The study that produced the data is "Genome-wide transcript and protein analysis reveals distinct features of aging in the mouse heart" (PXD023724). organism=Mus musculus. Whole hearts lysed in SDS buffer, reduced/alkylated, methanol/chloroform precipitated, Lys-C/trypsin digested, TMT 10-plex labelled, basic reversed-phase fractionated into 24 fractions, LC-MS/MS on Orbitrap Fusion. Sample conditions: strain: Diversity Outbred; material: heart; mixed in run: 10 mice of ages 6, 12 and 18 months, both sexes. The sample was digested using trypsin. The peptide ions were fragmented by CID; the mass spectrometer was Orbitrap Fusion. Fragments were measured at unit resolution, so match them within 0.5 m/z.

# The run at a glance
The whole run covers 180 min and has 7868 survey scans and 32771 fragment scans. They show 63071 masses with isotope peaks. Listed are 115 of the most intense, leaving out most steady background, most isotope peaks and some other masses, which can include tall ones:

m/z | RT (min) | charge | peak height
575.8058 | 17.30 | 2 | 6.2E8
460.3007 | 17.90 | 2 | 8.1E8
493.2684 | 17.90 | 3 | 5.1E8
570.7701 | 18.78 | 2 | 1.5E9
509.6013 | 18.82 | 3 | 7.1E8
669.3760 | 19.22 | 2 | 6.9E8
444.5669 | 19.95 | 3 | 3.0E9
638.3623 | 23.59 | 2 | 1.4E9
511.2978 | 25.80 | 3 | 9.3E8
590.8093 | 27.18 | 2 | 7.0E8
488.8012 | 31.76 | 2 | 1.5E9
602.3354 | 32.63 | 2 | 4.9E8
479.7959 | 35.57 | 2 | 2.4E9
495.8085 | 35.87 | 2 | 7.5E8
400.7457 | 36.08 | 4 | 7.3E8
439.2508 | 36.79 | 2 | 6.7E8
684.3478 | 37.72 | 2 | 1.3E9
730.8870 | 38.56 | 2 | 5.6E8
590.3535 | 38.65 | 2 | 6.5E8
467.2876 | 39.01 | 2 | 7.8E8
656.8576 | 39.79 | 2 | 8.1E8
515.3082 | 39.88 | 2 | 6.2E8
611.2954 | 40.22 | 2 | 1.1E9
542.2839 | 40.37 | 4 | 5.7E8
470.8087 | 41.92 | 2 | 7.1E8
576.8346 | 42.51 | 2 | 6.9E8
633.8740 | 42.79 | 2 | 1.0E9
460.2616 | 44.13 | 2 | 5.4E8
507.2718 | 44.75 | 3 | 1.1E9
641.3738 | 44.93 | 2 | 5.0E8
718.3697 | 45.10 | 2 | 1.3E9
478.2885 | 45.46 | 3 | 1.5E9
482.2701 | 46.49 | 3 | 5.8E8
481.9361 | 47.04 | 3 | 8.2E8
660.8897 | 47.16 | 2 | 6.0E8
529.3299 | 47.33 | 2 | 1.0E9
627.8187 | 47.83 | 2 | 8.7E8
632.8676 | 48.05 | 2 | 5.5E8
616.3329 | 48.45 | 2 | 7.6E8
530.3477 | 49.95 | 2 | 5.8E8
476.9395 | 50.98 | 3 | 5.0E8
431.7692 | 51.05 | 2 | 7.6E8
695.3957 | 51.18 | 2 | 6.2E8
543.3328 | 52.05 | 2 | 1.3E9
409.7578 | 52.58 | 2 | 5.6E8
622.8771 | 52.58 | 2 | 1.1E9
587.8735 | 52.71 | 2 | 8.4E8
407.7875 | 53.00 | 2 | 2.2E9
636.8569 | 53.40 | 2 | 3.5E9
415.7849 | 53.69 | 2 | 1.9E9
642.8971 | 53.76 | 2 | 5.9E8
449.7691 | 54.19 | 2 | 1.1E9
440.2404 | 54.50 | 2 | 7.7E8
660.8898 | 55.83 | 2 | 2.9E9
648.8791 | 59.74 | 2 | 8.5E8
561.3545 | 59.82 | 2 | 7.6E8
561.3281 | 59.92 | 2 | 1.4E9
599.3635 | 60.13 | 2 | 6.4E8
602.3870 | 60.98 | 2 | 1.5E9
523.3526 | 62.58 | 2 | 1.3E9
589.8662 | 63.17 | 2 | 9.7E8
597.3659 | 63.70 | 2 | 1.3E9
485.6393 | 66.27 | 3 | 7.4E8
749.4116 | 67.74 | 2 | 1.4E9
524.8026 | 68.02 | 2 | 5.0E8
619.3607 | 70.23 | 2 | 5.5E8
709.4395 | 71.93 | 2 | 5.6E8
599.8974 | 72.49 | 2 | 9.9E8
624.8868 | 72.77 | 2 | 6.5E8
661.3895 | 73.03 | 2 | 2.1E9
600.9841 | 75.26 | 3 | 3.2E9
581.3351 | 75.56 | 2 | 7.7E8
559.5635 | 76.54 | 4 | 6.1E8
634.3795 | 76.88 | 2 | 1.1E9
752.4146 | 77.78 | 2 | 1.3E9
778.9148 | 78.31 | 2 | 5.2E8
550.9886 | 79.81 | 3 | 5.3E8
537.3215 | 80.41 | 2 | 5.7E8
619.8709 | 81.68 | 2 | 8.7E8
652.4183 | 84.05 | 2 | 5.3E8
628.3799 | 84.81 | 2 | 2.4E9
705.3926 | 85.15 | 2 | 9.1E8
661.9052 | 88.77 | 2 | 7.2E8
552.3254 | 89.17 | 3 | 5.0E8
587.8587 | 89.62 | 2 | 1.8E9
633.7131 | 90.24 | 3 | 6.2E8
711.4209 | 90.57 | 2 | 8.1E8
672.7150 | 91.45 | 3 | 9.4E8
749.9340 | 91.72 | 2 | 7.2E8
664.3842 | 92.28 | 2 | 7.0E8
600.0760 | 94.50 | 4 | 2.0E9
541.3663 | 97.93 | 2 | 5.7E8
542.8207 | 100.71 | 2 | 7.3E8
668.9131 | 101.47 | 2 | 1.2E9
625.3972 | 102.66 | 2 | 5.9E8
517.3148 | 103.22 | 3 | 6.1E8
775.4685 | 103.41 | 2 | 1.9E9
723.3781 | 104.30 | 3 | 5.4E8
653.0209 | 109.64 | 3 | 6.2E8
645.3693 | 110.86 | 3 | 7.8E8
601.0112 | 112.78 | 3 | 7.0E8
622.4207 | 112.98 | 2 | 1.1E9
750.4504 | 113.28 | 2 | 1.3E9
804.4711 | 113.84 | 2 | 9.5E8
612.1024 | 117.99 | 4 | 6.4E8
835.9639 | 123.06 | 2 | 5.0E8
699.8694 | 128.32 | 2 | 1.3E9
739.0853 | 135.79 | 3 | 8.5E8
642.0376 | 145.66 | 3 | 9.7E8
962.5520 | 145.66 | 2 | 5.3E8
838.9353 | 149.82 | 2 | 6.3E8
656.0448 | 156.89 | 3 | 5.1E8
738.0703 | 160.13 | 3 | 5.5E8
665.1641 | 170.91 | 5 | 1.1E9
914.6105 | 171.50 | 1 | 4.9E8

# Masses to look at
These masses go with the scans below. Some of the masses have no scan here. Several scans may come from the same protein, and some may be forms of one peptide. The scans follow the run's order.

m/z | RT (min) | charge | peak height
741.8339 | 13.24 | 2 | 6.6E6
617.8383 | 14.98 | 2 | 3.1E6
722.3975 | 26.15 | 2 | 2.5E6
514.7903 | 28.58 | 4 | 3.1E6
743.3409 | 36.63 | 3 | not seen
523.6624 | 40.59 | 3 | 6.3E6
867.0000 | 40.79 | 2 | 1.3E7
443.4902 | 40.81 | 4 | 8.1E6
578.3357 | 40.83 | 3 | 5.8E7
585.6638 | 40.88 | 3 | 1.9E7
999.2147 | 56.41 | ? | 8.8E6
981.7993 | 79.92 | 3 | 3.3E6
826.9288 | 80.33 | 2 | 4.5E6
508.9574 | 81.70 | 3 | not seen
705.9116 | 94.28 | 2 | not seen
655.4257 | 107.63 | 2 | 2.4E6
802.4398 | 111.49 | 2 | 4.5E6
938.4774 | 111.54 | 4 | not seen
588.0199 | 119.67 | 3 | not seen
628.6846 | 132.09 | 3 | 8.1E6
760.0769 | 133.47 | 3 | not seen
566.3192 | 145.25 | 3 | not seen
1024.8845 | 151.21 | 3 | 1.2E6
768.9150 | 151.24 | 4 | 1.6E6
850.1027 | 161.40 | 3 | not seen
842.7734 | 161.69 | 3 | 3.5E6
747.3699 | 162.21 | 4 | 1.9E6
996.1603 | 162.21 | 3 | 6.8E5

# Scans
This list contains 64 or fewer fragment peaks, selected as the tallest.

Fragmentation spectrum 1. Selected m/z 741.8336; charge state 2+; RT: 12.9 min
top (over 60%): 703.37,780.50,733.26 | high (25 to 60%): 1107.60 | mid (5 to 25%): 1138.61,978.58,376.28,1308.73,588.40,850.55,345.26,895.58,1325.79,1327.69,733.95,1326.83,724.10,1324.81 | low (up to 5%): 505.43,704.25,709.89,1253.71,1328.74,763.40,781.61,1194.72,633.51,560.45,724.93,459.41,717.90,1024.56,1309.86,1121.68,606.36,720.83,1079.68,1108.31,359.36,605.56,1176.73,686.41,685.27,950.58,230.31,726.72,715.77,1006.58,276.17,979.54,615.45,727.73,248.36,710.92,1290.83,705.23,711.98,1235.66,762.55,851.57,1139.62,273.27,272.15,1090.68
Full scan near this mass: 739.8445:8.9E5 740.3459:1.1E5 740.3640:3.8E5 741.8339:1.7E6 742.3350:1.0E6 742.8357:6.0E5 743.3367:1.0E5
Peaks accounted for: 376.28 [y(3) +SNR]; 505.43 [y(4) +E]; 633.51 [y(5) +Q]; 780.50 [y(6) +F]; 895.58 [y(7) +D]; 1024.56 [y(8) +E]; 1138.61 [y(9) +N]; 345.26 [b(1) +(+229.16)-D]; 459.41 [b(2) +N]; 588.40 [b(3) +E]; 703.37 [b(4) +D]; 850.55 [b(5) +F]; 978.58 [b(6) +Q]; 1107.60 [b(7) +E]; 1194.72 [b(8) +S]; 1308.73 [b(9) +N]; 359.36 [y(3)-NH3]; 615.45 [y(5)-H2O]; 763.40 [y(6)-NH3]; 1006.58 [y(8)-H2O]; 1121.68 [y(9)-NH3]; 686.41 [b(4)-NH3]; 1176.73 [b(8)-H2O]; 560.45 [a(3)]; 1079.68 [a(7)]; 733.26 [prec-H2O(2+)]; 704.25 [b(4) iso1]; 781.61 [y(6) iso1]; 851.57 [b(5) iso1]; 979.54 [b(6) iso1]; 1139.62 [y(9) iso1]; 1309.86 [b(9) iso1]
Rank 1: (+229.16)-DNEDFQESNR (very high)

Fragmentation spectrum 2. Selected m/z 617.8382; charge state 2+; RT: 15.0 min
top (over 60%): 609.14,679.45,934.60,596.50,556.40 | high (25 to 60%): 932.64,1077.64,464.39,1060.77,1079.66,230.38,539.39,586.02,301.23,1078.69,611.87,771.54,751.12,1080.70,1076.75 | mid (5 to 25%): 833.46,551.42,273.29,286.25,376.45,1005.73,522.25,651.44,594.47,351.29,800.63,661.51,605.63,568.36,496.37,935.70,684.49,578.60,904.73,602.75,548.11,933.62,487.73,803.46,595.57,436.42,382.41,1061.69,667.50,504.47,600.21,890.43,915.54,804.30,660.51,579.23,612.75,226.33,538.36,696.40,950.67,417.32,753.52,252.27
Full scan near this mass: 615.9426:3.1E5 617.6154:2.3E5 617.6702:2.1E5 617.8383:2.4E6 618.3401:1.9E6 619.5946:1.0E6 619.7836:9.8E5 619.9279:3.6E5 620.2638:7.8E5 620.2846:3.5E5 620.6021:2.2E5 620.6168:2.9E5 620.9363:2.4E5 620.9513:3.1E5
Peaks accounted for: 230.38 [y(4)(2+)]; 556.40 [y(5) +P]; 684.49 [y(6) +Q]; 771.54 [y(7) +S]; 934.60 [y(8) +Y]; 301.23 [b(1) +(+229.16)-A]; 464.39 [b(2) +Y]; 551.42 [b(3) +S]; 679.45 [b(4) +Q]; 833.46 [b(6) +PG]; 932.64 [b(7) +V]; 1060.77 [b(8) +Q]; 286.25 [y(2)-NH3]; 538.36 [y(5)-H2O]; 667.50 [y(6)-NH3]; 753.52 [y(7)-H2O]; 661.51 [b(4)-H2O]; 915.54 [b(7)-NH3]; 273.29 [a(1)]; 436.42 [a(2)]; 651.44 [a(4)]; 609.14 [prec-H2O(2+)]; 933.62 [b(7) iso1]; 935.70 [y(8) iso1]; 1061.69 [b(8) iso1]
Rank 1: (+229.16)-AYSQPGVQR (very high)

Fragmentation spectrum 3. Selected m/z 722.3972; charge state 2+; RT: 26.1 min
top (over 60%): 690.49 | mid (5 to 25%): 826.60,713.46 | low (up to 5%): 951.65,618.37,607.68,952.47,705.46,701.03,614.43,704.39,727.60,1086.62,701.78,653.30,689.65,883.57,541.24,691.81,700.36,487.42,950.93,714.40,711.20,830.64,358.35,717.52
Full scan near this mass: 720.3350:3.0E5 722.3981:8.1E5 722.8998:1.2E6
Peaks accounted for: 618.37 [y(6)]; 826.60 [b(5)]; 883.57 [b(6) +G]; 713.46 [prec-H2O(2+)]
Rank 1: (+229.16)-QQQLVGPAM(+15.99)AR (high)

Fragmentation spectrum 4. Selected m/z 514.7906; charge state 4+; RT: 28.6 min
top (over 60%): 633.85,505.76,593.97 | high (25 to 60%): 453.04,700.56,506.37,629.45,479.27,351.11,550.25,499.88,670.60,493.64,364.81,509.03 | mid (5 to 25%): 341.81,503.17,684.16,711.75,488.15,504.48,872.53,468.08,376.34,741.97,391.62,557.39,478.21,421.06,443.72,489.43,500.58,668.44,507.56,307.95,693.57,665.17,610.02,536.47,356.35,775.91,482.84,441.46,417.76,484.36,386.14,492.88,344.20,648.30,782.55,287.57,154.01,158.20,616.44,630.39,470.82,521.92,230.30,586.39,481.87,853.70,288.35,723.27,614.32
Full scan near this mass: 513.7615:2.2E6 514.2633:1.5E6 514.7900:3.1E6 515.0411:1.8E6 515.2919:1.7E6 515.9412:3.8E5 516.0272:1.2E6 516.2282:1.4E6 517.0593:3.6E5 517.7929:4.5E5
Peaks accounted for: 376.34 [y(1) +K(+229.16)]; 489.43 [y(2) +L]; 700.56 [y(4) +PN]; 493.64 [y(6)(2+) +ER]; 550.25 [y(8)(2+) +GG]; 593.97 [y(9)(2+) +S]; 629.45 [y(10)(2+) +A]; 665.17 [y(11)(2+) +A]; 693.57 [y(12)(2+) +G]; 741.97 [y(13)(2+) +P]; 386.14 [b(1) +(+229.16)-R]; 364.81 [b(5)(2+)]; 479.27 [b(8)(2+) +AAS]; 536.47 [b(10)(2+) +GG]; 453.04 [b(12)(3+) +ER]; 586.39 [y(3)-NH3]
Rank 1: (+229.16)-RMGPGAASGGERPNLK(+229.16) (very high)

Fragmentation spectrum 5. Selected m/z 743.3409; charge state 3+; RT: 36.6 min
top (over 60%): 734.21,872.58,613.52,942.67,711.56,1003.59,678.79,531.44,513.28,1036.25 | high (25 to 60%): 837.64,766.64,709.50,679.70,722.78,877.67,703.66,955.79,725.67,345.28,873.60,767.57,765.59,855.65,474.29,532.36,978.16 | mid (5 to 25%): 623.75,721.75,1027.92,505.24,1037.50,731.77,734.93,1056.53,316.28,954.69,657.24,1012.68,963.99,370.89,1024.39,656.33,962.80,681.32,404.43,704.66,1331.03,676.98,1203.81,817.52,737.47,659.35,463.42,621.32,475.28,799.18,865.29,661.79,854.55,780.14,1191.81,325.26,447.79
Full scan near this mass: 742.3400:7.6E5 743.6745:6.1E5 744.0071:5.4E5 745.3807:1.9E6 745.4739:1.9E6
Peaks accounted for: 404.43 [y(7)(2+)]; 447.79 [y(8)(2+) +S]; 505.24 [y(9)(2+) +D]; 613.52 [y(11)(2+) +SE]; 474.29 [b(2) +(+229.16)-DE]; 659.35 [b(4) +QG]; 817.52 [b(6) +SA]; 1003.59 [b(8) +AD]; 711.56 [b(12)(2+)]; 978.16 [b(17)(2+)]; 1027.92 [b(18)(2+) +V]; 345.28 [y(3) or b(1)]; 942.67 [y(18)(2+) or b(16)(2+)]; 737.47 [prec-H2O(3+)]
Rank 1: (+229.16)-DEQGSAADSEDSPTIEAVR plus a sodium ion in place of a proton (+21.982 Da), site not determined (low)

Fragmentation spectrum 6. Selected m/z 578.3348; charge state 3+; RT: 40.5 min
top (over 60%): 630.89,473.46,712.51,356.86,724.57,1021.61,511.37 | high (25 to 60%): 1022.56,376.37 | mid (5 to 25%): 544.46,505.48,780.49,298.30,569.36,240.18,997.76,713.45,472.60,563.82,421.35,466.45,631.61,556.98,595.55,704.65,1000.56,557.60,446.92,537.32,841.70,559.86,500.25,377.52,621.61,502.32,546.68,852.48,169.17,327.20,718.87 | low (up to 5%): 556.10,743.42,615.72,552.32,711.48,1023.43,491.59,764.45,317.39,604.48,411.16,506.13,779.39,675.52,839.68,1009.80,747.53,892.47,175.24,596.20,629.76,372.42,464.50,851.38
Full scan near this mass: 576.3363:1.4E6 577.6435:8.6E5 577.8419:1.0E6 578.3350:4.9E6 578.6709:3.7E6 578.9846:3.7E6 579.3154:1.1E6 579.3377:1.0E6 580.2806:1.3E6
Peaks accounted for: 376.37 [y(1) +K(+229.16)]; 473.46 [y(2) +P]; 544.46 [y(3) +A]; 712.51 [y(5) +PA]; 356.86 [y(5)(2+)]; 841.70 [y(6) +E]; 421.35 [y(6)(2+)]; 1009.80 [y(8) +PA]; 505.48 [y(8)(2+)]; 372.42 [b(2) +(+229.16)-AA]; 724.57 [b(6)]; 892.47 [b(8) +PA]; 446.92 [b(8)(2+)]; 1021.61 [b(9) +E]; 511.37 [b(9)(2+)]; 559.86 [b(10)(2+) +P]; 595.55 [b(11)(2+) +A]; 630.89 [b(12)(2+) +A]; 502.32 [b(9)-H2O(2+)]; 377.52 [y(1) iso1]; 713.45 [y(5) iso1]; 1022.56 [b(9) iso1]
Rank 1: (+229.16)-AAPSPAPAEPAAPK(+229.16) (very high)

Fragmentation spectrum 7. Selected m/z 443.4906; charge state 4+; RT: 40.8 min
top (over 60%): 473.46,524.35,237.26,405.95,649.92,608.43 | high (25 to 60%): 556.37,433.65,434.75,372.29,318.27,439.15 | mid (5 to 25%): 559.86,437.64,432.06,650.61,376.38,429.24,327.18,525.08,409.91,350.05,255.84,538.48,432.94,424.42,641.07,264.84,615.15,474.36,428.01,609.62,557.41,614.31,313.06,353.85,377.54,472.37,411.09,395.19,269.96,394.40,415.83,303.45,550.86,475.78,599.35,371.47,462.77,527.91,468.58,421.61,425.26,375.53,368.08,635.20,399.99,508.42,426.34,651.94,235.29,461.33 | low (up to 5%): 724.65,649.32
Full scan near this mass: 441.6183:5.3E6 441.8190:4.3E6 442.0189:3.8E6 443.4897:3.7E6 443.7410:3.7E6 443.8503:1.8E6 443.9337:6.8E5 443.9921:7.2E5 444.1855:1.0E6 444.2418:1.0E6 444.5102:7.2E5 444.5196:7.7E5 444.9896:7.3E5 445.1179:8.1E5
Against scan 6, the neutral mass is about 37.95 Da heavier. Recurring here: scan 6's b(2), y(1) and y(2). Shifted by that mass, divided by the ion's charge: scan 6's b(11)(2+) to 614.31, b(12)(2+) to 649.92, y(8)(2+) to 524.35.
Peaks accounted for: 376.38 [y(1) +K(+229.16)]; 473.46 [y(2) +P]; 237.26 [y(2)(2+)]; 475.78 [y(7)(2+)]; 524.35 [y(8)(2+) +P]; 559.86 [y(9)(2+) +A]; 608.43 [y(10)(2+) +P]; 651.94 [y(11)(2+) +S]; 372.29 [b(2) +(+229.16)-AA]; 556.37 [b(4) +PS]; 614.31 [b(11)(2+)]; 649.92 [b(12)(2+) +A]; 538.48 [b(4)-H2O]; 641.07 [b(12)-H2O(2+)]; 439.15 [prec-H2O(4+)]; 474.36 [y(2) iso1]; 557.41 [b(4) iso1]
Rank 1: (+229.16)-AAPSPAPAEPAAPK(+229.16) with a calcium ion in place of two protons (+37.947 Da); the site is not settled (high)

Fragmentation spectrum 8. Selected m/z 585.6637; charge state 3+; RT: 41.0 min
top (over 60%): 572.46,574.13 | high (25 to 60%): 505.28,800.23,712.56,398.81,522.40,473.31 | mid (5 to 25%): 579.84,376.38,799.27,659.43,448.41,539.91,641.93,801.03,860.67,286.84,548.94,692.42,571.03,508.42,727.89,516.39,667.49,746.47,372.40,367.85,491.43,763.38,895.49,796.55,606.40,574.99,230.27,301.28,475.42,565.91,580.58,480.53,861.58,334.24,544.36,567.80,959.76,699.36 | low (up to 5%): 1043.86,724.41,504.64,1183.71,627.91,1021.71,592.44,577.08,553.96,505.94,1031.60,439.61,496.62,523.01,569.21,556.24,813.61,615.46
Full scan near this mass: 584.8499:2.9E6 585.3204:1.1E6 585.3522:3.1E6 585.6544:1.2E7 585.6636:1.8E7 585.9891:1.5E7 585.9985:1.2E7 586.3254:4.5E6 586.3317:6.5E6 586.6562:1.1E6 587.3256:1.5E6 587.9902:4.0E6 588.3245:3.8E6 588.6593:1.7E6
Peaks accounted for: 376.38 [y(1) +K(+229.16)]; 473.31 [y(2) +P]; 544.36 [y(3) +A]; 615.46 [y(4) +A]; 712.56 [y(5) +P]; 1031.60 [y(8) +PAE(+21.98)]; 516.39 [y(8)(2+)]; 692.42 [y(12)(2+)]; 727.89 [y(13)(2+) +A]; 301.28 [b(1) +(+229.16)-A]; 372.40 [b(2) +A]; 556.24 [b(4) +PS]; 724.41 [b(6) +PA]; 522.40 [b(9)(2+) +PAE(+21.98)]; 571.03 [b(10)(2+) +P]; 606.40 [b(11)(2+) +A]; 641.93 [b(12)(2+) +A]; 579.84 [prec-H2O(3+)]
Rank 1: (+229.16)-AAPSPAPAEPAAPK(+229.16) with a sodium ion in place of a proton (+21.982 Da); the site is not settled (low)

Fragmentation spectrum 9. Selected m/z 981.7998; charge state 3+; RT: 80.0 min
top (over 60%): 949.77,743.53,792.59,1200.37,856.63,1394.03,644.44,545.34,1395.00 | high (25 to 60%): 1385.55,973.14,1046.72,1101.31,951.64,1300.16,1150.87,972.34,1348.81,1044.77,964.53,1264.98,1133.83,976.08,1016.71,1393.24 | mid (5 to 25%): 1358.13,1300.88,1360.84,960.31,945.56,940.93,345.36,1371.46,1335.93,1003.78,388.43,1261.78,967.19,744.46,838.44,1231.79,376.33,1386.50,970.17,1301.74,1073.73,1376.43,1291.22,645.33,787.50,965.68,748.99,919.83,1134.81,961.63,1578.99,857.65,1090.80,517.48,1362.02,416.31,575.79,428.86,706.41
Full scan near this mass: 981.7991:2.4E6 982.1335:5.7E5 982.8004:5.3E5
Peaks accounted for: 388.43 [y(3) +NVR]; 748.99 [y(12)(2+)]; 792.59 [y(13)(2+) +S]; 964.53 [y(17)(2+)]; 1044.77 [y(18)(2+) +C(+57.02)]; 1101.31 [y(19)(2+) +L]; 1200.37 [y(21)(2+) +VV]; 1264.98 [y(22)(2+) +E]; 1300.16 [y(23)(2+) +A]; 345.36 [b(1) +(+229.16)-D]; 416.31 [b(2) +A]; 545.34 [b(3) +E]; 644.44 [b(4) +V]; 743.53 [b(5) +V]; 856.63 [b(6) +L]; 1016.71 [b(7) +C(+57.02)]; 1073.73 [b(8) +G]; 1231.79 [b(10) +GT]; 1360.84 [b(11) +E]; 940.93 [b(16)(2+)]; 1335.93 [b(22)(2+)]; 1385.55 [b(23)(2+) +V]; 1261.78 [y(10)-NH3]; 1291.22 [y(23)-H2O(2+)]; 1376.43 [b(23)-H2O(2+)]; 517.48 [a(3)]; 976.08 [prec-H2O(3+)]; 645.33 [b(4) iso1]; 744.46 [b(5) iso1]; 857.65 [b(6) iso1]; 1362.02 [b(11) iso1]
Rank 1: (+229.16)-DAEVVLC(+57.02)GGTESMSQSPYC(+57.02)VRNVR (very high)

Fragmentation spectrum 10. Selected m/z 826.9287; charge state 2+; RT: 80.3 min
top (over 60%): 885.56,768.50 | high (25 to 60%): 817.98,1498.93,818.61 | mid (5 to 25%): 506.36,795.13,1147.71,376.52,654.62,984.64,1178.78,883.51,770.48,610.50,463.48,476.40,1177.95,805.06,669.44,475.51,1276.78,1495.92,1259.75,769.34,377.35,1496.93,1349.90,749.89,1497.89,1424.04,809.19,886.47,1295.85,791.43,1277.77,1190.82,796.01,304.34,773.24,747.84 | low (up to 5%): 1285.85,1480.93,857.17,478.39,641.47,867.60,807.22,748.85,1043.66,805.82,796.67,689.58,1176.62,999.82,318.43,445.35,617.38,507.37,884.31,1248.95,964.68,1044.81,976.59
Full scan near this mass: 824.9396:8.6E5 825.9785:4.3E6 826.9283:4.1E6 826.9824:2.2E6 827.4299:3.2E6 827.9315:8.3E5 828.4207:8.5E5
Peaks accounted for: 376.52 [y(1) +K(+229.16)]; 463.48 [y(2) +S]; 610.50 [y(3) +F]; 768.50 [y(5) +GT]; 883.51 [y(6) +D]; 984.64 [y(7) +T]; 1147.71 [y(8) +Y]; 1276.78 [y(9) +E]; 377.35 [b(1) +(+229.16)-F]; 506.36 [b(2) +E]; 669.44 [b(3) +Y]; 770.48 [b(4) +T]; 885.56 [b(5) +D]; 1043.66 [b(7) +GT]; 1190.82 [b(8) +F]; 445.35 [y(2)-H2O]; 867.60 [b(5)-H2O]; 478.39 [a(2)]; 641.47 [a(3)]; 1259.75 [y(9)-NH3 or b(9)-H2O]; 817.98 [prec-H2O(2+)]; 507.37 [b(2) iso1]; 769.34 [y(5) iso1]; 886.47 [b(5) iso1]; 1044.81 [b(7) iso1]
Rank 1: (+229.16)-FEYTDGTFSK(+229.16) (very high)

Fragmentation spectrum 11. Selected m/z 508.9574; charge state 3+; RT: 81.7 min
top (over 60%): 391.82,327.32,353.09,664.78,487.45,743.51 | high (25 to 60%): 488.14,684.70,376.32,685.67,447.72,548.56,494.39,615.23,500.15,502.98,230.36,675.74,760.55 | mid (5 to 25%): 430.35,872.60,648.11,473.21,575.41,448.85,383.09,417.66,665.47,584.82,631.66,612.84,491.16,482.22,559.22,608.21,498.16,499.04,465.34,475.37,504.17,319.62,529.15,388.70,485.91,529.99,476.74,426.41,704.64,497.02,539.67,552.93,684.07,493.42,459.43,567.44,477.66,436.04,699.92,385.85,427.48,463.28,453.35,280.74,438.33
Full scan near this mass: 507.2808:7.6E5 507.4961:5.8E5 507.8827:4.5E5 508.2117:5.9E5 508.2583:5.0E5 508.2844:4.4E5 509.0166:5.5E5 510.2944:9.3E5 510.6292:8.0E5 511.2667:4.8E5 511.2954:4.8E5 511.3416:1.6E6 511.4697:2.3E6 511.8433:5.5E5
Peaks accounted for: 376.32 [y(1) +K(+229.16)]; 631.66 [y(4) +IAA]; 391.82 [y(5)(2+) +E(+21.98)]; 548.56 [y(8)(2+) +VVD]; 612.84 [y(9)(2+) +E]; 430.35 [b(2) +(+229.16)-AE]; 743.51 [b(5) +VVD]; 447.72 [b(6)(2+) +E(+21.98)]; 575.41 [b(9)(2+) +IAA]
Rank 1: (+229.16)-AEVVDEIAAK(+229.16), carrying a sodium ion in place of a proton (+21.982 Da) at an undetermined site (high)

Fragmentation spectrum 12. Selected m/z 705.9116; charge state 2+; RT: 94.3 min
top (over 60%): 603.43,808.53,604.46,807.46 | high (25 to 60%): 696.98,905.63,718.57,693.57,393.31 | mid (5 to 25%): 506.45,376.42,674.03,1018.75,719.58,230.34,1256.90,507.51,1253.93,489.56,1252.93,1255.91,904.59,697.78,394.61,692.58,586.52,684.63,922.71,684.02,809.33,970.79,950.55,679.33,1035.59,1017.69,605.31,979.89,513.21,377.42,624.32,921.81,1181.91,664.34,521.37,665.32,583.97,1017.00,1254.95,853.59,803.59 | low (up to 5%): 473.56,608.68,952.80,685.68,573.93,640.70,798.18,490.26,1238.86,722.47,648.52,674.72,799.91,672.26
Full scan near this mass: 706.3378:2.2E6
Peaks accounted for: 604.46 [y(3) +PMK(+229.16)]; 808.53 [y(5) +GF]; 905.63 [y(6) +P]; 1018.75 [y(7) +L]; 393.31 [b(1) +(+229.16)-Y]; 506.45 [b(2) +L]; 603.43 [b(3) +P]; 807.46 [b(5) +GF]; 904.59 [b(6) +P]; 1035.59 [b(7) +M]; 1017.69 [b(7)-H2O]; 376.42 [y(1) or y(4)(2+)]; 696.98 [prec-H2O(2+)]; 605.31 [y(3) iso1]
Rank 1: (+229.16)-YLPGFPMK(+229.16) (very high)

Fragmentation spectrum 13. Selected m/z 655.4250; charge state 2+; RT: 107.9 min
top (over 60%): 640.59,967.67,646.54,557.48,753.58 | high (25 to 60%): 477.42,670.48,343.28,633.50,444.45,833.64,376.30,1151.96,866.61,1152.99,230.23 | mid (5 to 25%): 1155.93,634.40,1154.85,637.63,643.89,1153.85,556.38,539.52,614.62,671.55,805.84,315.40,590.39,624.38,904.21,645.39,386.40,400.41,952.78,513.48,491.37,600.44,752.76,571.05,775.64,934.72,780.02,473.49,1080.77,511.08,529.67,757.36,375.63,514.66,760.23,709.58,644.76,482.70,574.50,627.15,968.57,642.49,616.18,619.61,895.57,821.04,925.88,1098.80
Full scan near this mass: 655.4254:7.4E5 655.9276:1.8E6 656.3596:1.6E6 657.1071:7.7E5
Peaks accounted for: 376.30 [y(1) +K(+229.16)]; 477.42 [y(2) +T]; 640.59 [y(3) +Y]; 753.58 [y(4) +L]; 866.61 [y(5) +I]; 967.67 [y(6) +T]; 343.28 [b(1) +(+229.16)-L]; 444.45 [b(2) +T]; 557.48 [b(3) +I]; 670.48 [b(4) +L]; 833.64 [b(5) +Y]; 934.72 [b(6) +T]; 539.52 [b(3)-H2O]; 315.40 [a(1)]; 642.49 [a(4)]; 646.54 [prec-H2O(2+)]; 671.55 [b(4) iso1]; 968.57 [y(6) iso1]
Rank 1: (+229.16)-LTILYTK(+229.16) (very high)

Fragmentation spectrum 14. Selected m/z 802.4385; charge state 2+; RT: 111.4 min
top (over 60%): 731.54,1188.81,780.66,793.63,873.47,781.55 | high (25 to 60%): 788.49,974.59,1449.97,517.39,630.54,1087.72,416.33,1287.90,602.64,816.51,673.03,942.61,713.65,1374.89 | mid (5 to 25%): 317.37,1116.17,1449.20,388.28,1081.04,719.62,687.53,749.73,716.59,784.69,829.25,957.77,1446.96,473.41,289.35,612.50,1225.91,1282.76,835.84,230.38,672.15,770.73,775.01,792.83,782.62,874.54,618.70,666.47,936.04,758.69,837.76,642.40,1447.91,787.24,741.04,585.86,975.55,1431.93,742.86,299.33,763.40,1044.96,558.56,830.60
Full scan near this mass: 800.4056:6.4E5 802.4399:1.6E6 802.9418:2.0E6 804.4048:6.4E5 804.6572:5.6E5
Peaks accounted for: 816.51 [y(7)]; 873.47 [y(8) +G]; 974.59 [y(9) +T]; 1087.72 [y(10) +L]; 1188.81 [y(11) +T]; 1287.90 [y(12) +V]; 317.37 [b(1) +(+229.16)-S]; 416.33 [b(2) +V]; 517.39 [b(3) +T]; 630.54 [b(4) +L]; 731.54 [b(5) +T]; 788.49 [b(6) +G]; 942.61 [b(8) +PG]; 1225.91 [b(10) +PW]; 1282.76 [b(11) +G]; 612.50 [b(4)-H2O]; 289.35 [a(1)]; 388.28 [a(2)]; 793.63 [prec-H2O(2+)]; 874.54 [y(8) iso1]; 975.55 [y(9) iso1]
Rank 1: (+229.16)-SVTLTGPGPWGFR (very high)

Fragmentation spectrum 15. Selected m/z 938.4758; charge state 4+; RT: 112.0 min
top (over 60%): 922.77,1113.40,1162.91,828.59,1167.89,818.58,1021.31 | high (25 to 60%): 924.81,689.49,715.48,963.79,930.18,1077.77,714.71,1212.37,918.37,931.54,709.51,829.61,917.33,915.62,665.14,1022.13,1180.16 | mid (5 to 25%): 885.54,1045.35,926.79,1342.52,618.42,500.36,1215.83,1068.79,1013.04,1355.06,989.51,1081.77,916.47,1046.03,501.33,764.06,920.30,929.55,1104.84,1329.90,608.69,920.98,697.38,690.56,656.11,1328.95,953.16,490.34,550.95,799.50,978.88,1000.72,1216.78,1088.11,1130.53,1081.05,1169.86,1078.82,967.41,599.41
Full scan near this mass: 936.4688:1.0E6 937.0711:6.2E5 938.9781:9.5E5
Peaks accounted for: 490.34 [y(2) +NK(+229.16)]; 618.42 [y(3) +Q]; 689.49 [y(4) +A]; 818.58 [y(5) +E]; 931.54 [y(6) +L]; 1169.86 [y(8) +TH]; 709.51 [y(10)(2+) +TM(+15.99)]; 885.54 [y(13)(2+) +NTD(+21.98)]; 963.79 [y(15)(2+) +GV]; 1021.31 [y(16)(2+) +D]; 1077.77 [y(17)(2+) +I]; 1113.40 [y(18)(2+) +A]; 1162.91 [y(19)(2+) +V]; 1212.37 [y(20)(2+) +V]; 1355.06 [y(23)(2+) +GDL]; 500.36 [b(3) +(+229.16)-AAQ]; 715.48 [b(5) +SQ]; 828.59 [b(6) +L]; 915.62 [b(7) +S]; 1215.83 [b(10) +QGD]; 1167.89 [b(21)(2+)]; 1342.52 [b(24)(2+) +TM(+15.99)T]; 1068.79 [y(7) or y(17)-H2O(2+)]; 690.56 [y(4) iso1]; 829.61 [b(6) iso1]; 916.47 [b(7) iso1]; 1216.78 [b(10) iso1]
Rank 1: (+229.16)-AAQSQLSQGDLVVAIDGVNTDTM(+15.99)THLEAQNK(+229.16) with a sodium ion in place of a proton (+21.982 Da) (unlocalised) (high)

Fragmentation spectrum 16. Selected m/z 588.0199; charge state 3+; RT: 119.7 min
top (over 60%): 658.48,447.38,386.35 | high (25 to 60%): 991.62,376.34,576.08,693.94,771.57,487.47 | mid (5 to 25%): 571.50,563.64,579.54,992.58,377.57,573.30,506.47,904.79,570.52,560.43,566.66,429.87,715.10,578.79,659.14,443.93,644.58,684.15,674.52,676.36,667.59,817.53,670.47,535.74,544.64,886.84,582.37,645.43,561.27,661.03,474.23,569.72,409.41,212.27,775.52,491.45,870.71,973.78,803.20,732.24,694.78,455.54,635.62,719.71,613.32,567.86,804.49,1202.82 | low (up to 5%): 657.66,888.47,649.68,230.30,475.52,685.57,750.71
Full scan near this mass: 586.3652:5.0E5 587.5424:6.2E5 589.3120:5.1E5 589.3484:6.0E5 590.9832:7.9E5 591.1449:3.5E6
Peaks accounted for: 376.34 [y(1) +K(+229.16)]; 447.38 [y(2) +A]; 560.43 [y(3) +I]; 674.52 [y(4) +N]; 771.57 [y(5) +P]; 386.35 [y(5)(2+)]; 429.87 [y(6)(2+) +S]; 661.03 [y(10)(2+)]; 670.47 [b(4)]; 817.53 [b(5) +F]; 991.62 [b(7) +SS]; 1202.82 [b(9) +PN]; 658.48 [b(10)(2+) +I]; 693.94 [b(11)(2+) +A]; 443.93 [b(6)-H2O(2+)]; 487.47 [b(7)-H2O(2+)]; 992.58 [b(7) iso1]
Rank 1: (+229.16)-IVVEFSSPNIAK(+229.16) (very high)

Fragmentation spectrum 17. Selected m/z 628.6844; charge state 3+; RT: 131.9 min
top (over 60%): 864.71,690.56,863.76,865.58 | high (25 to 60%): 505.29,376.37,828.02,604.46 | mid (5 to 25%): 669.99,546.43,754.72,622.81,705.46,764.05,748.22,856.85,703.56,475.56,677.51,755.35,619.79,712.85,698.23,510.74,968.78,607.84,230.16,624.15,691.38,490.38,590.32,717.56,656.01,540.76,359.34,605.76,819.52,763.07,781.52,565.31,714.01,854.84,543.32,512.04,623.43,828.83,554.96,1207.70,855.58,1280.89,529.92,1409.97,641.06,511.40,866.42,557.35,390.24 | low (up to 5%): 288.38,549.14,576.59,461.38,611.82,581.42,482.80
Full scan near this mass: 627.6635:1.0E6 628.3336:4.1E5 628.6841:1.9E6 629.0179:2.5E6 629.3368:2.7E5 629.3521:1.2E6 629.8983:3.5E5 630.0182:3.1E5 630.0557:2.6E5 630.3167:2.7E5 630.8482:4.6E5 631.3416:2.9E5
Peaks accounted for: none
Rank 1: no reliable match

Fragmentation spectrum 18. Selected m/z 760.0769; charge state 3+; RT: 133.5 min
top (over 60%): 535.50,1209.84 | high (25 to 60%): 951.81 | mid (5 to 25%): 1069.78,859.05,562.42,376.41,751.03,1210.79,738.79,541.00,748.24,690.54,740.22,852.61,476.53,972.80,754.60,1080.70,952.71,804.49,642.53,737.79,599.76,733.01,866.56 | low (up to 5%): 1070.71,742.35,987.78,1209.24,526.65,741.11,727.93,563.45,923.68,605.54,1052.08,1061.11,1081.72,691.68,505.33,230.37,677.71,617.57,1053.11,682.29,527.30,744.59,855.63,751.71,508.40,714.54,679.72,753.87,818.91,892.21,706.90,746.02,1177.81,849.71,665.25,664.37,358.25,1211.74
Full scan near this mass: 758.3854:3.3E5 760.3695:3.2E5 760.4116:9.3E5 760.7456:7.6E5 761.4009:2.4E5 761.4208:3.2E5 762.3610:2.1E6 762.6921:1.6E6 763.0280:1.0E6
Peaks accounted for: 376.41 [y(1) +K(+229.16)]; 562.42 [y(2) +W]; 690.54 [y(3) +Q]; 804.49 [y(4) +N]; 972.80 [y(6) +PA]; 1069.78 [y(7) +P]; 535.50 [y(7)(2+)]; 642.53 [b(3) +(+229.16)-PWE]; 852.61 [b(5) +PL]; 951.81 [b(6) +V]; 1080.70 [b(7) +E]; 541.00 [b(7)(2+)]; 1209.84 [b(8) +E]; 605.54 [b(8)(2+)]; 859.05 [b(13)(2+)]; 563.45 [y(2) iso1]; 691.68 [y(3) iso1]; 952.71 [b(6) iso1]; 1070.71 [y(7) iso1]; 1081.72 [b(7) iso1]; 1210.79 [b(8) iso1]
Rank 1: (+229.16)-PWEPLVEEPPANQWK(+229.16) (very high)

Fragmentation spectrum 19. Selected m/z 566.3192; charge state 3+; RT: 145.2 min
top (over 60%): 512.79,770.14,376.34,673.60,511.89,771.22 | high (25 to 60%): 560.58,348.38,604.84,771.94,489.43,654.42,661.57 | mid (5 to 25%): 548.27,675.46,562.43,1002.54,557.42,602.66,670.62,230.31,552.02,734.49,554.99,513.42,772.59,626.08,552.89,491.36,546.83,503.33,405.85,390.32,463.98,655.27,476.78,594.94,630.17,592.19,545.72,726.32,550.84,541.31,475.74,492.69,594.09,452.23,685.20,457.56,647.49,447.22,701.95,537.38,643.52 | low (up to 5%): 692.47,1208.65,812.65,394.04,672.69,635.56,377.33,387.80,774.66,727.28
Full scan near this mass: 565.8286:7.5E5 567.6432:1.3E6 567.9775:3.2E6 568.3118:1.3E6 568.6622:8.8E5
Peaks accounted for: 376.34 [y(1) +K(+229.16)]; 489.43 [y(2) +I]; 602.66 [y(3) +L]; 673.60 [y(4) +A]; 405.85 [y(5)(2+) +D(+21.98)]; 511.89 [y(7)(2+) +VL]; 626.08 [y(9)(2+) +PM]; 654.42 [y(10)(2+) +G]; 390.32 [b(1) +(+229.16)-C(+57.02)]; 447.22 [b(2) +G]; 675.46 [b(4) +PM]; 387.80 [b(5)(2+) +V]; 512.79 [b(7)(2+) +LD(+21.98)]; 548.27 [b(8)(2+) +A]; 1208.65 [b(9) +L]; 604.84 [b(9)(2+)]; 661.57 [b(10)(2+) +I]; 560.58 [prec-H2O(3+)]; 377.33 [y(1) iso1]
Rank 1: (+229.16)-C(+57.02)GPMVLDALIK(+229.16) with a sodium ion in place of a proton (+21.982 Da); the site is not settled (high)

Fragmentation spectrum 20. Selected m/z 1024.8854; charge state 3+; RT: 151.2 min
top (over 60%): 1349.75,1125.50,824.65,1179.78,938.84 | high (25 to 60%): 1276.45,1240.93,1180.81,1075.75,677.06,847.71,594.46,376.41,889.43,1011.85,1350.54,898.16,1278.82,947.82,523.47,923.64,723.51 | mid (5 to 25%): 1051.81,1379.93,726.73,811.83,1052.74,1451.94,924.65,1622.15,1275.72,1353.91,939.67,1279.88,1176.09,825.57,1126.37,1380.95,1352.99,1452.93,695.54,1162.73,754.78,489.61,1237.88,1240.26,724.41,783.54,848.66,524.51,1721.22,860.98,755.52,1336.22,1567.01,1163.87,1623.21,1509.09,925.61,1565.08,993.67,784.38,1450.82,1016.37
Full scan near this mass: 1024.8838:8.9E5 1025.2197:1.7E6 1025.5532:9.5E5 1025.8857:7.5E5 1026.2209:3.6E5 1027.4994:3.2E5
Peaks accounted for: 376.41 [y(1) +K(+229.16)]; 523.47 [y(2) +F]; 723.51 [y(4) +EA]; 824.65 [y(5) +T]; 923.64 [y(6) +V]; 1051.81 [y(7) +Q]; 1179.78 [y(8) +Q]; 1278.82 [y(9) +V]; 1379.93 [y(10) +T]; 1450.82 [y(11) +A]; 1565.08 [y(13) +GG]; 860.98 [y(15)(2+) +VG]; 695.54 [b(5)]; 489.61 [b(8)(2+) +PAN]; 1237.88 [b(10) +FL]; 677.06 [b(11)(2+) +D]; 1451.94 [b(12) +V]; 726.73 [b(12)(2+)]; 847.71 [b(16)(2+)]; 898.16 [b(17)(2+) +T]; 947.82 [b(18)(2+) +V]; 1011.85 [b(19)(2+) +Q]; 1075.75 [b(20)(2+) +Q]; 1125.50 [b(21)(2+) +V]; 1176.09 [b(22)(2+) +T]; 1275.72 [b(24)(2+) +EA]; 1162.73 [y(8)-NH3]; 938.84 [b(18)-H2O(2+)]; 594.46 [y(3) or b(4)]; 754.78 [y(12)(2+) or b(13)(2+)]; 811.83 [y(14)(2+) or b(15)(2+)]; 1240.26 [b(23)(2+) or y(22)(2+)]; 524.51 [y(2) iso1]; 724.41 [y(4) iso1]; 825.57 [y(5) iso1]; 924.65 [y(6) iso1]; 1052.74 [y(7) iso1]; 1163.87 [y(8)-NH3 iso1]; 1180.81 [y(8) iso1]; 1279.88 [y(9) iso1]; 1380.95 [y(10) iso1]; 1452.93 [b(12) iso1]
Rank 1: (+229.16)-LHGGTPANFLDVGGGATVQQVTEAFK(+229.16) (very high)

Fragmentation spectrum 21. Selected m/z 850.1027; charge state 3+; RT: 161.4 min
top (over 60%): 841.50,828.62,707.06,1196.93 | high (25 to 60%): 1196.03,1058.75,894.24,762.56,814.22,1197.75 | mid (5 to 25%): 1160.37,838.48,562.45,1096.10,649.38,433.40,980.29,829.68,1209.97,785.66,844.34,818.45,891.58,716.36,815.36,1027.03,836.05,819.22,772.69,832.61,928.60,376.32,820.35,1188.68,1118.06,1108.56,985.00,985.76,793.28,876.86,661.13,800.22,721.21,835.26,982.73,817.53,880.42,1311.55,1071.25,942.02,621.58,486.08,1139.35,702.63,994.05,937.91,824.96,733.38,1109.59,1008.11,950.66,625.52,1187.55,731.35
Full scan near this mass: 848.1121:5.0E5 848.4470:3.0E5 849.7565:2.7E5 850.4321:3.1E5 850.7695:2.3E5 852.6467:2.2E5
Peaks accounted for: 376.32 [y(1) +K(+229.16)]; 433.40 [y(2) +G]; 562.45 [y(3) +E]; 721.21 [y(11)(2+)]; 785.66 [y(12)(2+) +E]; 814.22 [y(13)(2+) +G]; 950.66 [y(15)(2+) +IC(+57.02)]; 1096.10 [y(18)(2+) +GAY]; 649.38 [b(5)]; 1108.56 [b(9)]; 818.45 [b(14)(2+)]; 994.05 [b(17)(2+) +E(+21.98)SI]; 1058.75 [b(18)(2+) +E]; 928.60 [b(16)-H2O(2+)]; 762.56 [y(5) or b(6)]; 894.24 [y(14)(2+) or b(15)(2+)]; 844.34 [prec-H2O(3+)]; 1109.59 [b(9) iso1]
Rank 1: (+229.16)-GAGAYIC(+57.02)GEETALIESIEGK(+229.16) and a sodium ion in place of a proton (+21.982 Da), position not fixed by the fragments (high)

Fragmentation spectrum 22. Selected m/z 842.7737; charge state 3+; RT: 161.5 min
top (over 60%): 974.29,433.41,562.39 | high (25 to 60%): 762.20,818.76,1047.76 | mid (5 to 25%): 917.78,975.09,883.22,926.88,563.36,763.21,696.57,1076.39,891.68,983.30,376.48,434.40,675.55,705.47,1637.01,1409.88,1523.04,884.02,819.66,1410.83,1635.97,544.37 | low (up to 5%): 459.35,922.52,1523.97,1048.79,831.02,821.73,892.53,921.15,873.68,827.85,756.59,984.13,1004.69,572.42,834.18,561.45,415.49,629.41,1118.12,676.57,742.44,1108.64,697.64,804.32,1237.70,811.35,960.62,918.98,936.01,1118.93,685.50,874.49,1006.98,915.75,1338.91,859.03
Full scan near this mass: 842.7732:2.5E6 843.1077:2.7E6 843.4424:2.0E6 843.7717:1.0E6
Compared with scan 21, this peptide measures about 21.99 Da lighter. Shared peaks include that scan's b(9), b(14)(2+), y(1), y(2) and y(3). Shifted by that mass, divided by the ion's charge: scan 21's b(17)(2+) to 983.30, b(18)(2+) to 1047.76.
Peaks accounted for: 376.48 [y(1) +K(+229.16)]; 433.41 [y(2) +G]; 562.39 [y(3) +E]; 675.55 [y(4) +I]; 891.68 [y(6) +ES]; 1004.69 [y(7) +I]; 922.52 [b(7)]; 1108.64 [b(9) +GE]; 1237.70 [b(10) +E]; 1338.91 [b(11) +T]; 1409.88 [b(12) +A]; 705.47 [b(12)(2+)]; 1523.04 [b(13) +L]; 762.20 [b(13)(2+)]; 1635.97 [b(14) +I]; 818.76 [b(14)(2+)]; 926.88 [b(16)(2+) +ES]; 983.30 [b(17)(2+) +I]; 1047.76 [b(18)(2+) +E]; 544.37 [y(3)-H2O]; 873.68 [y(6)-H2O]; 696.57 [b(12)-H2O(2+)]; 917.78 [b(16)-H2O(2+)]; 974.29 [b(17)-H2O(2+)]; 883.22 [y(14)(2+) or b(15)(2+)]; 1076.39 [b(19)(2+) or y(18)-H2O(2+)]; 434.40 [y(2) iso1]; 563.36 [y(3) iso1]; 676.57 [y(4) iso1]; 874.49 [y(6)-H2O iso1]; 892.53 [y(6) iso1]; 1410.83 [b(12) iso1]; 1523.97 [b(13) iso1]
Rank 1: (+229.16)-GAGAYIC(+57.02)GEETALIESIEGK(+229.16) (very high)

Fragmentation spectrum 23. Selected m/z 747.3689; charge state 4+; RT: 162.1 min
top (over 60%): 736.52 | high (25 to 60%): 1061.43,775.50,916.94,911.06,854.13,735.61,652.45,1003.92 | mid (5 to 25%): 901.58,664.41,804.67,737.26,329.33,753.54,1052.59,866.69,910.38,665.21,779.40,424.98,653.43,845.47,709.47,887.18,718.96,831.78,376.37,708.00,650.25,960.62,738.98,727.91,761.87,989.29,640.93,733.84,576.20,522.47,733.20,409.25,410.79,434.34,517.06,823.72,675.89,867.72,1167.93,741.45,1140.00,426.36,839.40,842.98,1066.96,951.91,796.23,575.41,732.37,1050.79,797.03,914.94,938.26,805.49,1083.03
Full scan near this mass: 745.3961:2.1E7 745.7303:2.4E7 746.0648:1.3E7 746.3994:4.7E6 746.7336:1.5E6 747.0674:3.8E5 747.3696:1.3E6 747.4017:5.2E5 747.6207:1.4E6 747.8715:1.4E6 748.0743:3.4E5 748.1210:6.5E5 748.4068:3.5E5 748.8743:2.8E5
Peaks accounted for: 522.47 [y(4)]; 664.41 [y(6) +AA]; 804.67 [y(15)(2+)]; 854.13 [y(16)(2+) +V]; 1061.43 [y(20)(2+)]; 329.33 [b(1) +(+229.16)-V]; 426.36 [b(2) +P]; 652.45 [b(4) +PE]; 753.54 [b(5) +T]; 866.69 [b(6) +I]; 575.41 [y(5)-H2O]; 1050.79 [b(8)-H2O]; 718.96 [y(13)(2+) or b(12)(2+)]; 867.72 [b(6) iso1]
Rank 1: (+229.16)-VPPETIDSVIVGNVMQSSSDAAYLAR and a calcium ion in place of two protons (+37.947 Da), position not fixed by the fragments (high)

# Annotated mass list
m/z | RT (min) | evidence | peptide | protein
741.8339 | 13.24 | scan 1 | (+229.16)-DNEDFQESNR | Cp
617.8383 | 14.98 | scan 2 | (+229.16)-AYSQPGVQR | Bag3
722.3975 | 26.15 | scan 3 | (+229.16)-QQQLVGPAM(+15.99)AR | Emilin1
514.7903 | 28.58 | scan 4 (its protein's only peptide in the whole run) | (+229.16)-RMGPGAASGGERPNLK(+229.16) | Rab1b (rests on one peptide)
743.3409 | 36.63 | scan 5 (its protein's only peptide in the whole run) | (+229.16)-DEQGSAADSEDSPTIEAVR, carrying a sodium ion in place of a proton (+21.982 Da) at an undetermined site (only a guess) | Alad, if the peptide is right (rests on one peptide)
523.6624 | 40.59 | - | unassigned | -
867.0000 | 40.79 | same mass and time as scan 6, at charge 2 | (+229.16)-AAPSPAPAEPAAPK(+229.16) | Bag3
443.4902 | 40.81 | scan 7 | (+229.16)-AAPSPAPAEPAAPK(+229.16) and a calcium ion in place of two protons (+37.947 Da), position not fixed by the fragments | Bag3
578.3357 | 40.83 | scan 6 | (+229.16)-AAPSPAPAEPAAPK(+229.16) | Bag3
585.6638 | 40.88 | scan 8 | (+229.16)-AAPSPAPAEPAAPK(+229.16) with a sodium ion in place of a proton (+21.982 Da) (unlocalised) (only a guess) | Bag3, if the peptide is right
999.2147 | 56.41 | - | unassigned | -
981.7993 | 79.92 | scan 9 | (+229.16)-DAEVVLC(+57.02)GGTESMSQSPYC(+57.02)VRNVR | Acaa2
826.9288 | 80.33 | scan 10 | (+229.16)-FEYTDGTFSK(+229.16) | Cp
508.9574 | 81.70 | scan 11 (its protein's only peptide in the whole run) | (+229.16)-AEVVDEIAAK(+229.16) plus a sodium ion in place of a proton (+21.982 Da), site not determined | Nploc4 (rests on one peptide)
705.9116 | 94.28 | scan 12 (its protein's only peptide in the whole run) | (+229.16)-YLPGFPMK(+229.16) | Aloxe3 (rests on one peptide)
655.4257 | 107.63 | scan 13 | (+229.16)-LTILYTK(+229.16) | Ndufa5
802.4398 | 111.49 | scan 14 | (+229.16)-SVTLTGPGPWGFR | Ldb3
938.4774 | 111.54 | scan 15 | (+229.16)-AAQSQLSQGDLVVAIDGVNTDTM(+15.99)THLEAQNK(+229.16) + a sodium ion in place of a proton (+21.982 Da) (site open) | Ldb3
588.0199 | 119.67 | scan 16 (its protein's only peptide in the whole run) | (+229.16)-IVVEFSSPNIAK(+229.16) | Rars2 (rests on one peptide)
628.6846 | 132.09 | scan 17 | unassigned | -
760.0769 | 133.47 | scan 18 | (+229.16)-PWEPLVEEPPANQWK(+229.16) | Ndufa5
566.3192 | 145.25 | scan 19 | (+229.16)-C(+57.02)GPMVLDALIK(+229.16) with a sodium ion in place of a proton (+21.982 Da); the site is not settled | Sdhb
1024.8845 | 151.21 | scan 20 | (+229.16)-LHGGTPANFLDVGGGATVQQVTEAFK(+229.16) | Sucla2
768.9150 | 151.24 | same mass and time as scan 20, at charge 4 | (+229.16)-LHGGTPANFLDVGGGATVQQVTEAFK(+229.16) | Sucla2
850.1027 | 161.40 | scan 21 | (+229.16)-GAGAYIC(+57.02)GEETALIESIEGK(+229.16) + a sodium ion in place of a proton (+21.982 Da) (site open) | Ndufv1
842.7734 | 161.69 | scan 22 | (+229.16)-GAGAYIC(+57.02)GEETALIESIEGK(+229.16) | Ndufv1
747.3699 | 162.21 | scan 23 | (+229.16)-VPPETIDSVIVGNVMQSSSDAAYLAR, carrying a calcium ion in place of two protons (+37.947 Da) at an undetermined site | Acaa2
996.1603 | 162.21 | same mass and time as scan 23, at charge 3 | (+229.16)-VPPETIDSVIVGNVMQSSSDAAYLAR with a calcium ion in place of two protons (+37.947 Da); the site is not settled | Acaa2

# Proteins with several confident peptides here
- Scans 1 and 10: 2 peptides of Ceruloplasmin (Cp, Q61147). These scans cover residues 73-82 and 248-257 of its 1061 residues.
- Scans 2, 6 and 7: 2 peptides of BAG family molecular chaperone regulator 3 (Bag3, Q9JLV1). These scans cover residues 115-123 and 401-414 of its 577 residues. Scan 8 may belong here too.
- Scans 9 and 23: 2 peptides of 3-ketoacyl-CoA thiolase, mitochondrial (Acaa2, Q8BWT1). These scans cover residues 46-71 and 110-133 of its 397 residues.
- Scans 13 and 18: 2 peptides of NADH dehydrogenase [ubiquinone] 1 alpha subcomplex subunit 5 (Ndufa5, Q9CPP6). These scans cover residues 24-30 and 99-113 of its 116 residues.
- Scans 14 and 15: 2 peptides of LIM domain-binding protein 3 (Ldb3, Q9JKS4). These scans cover residues 4-16 and 38-68 of its 723 residues.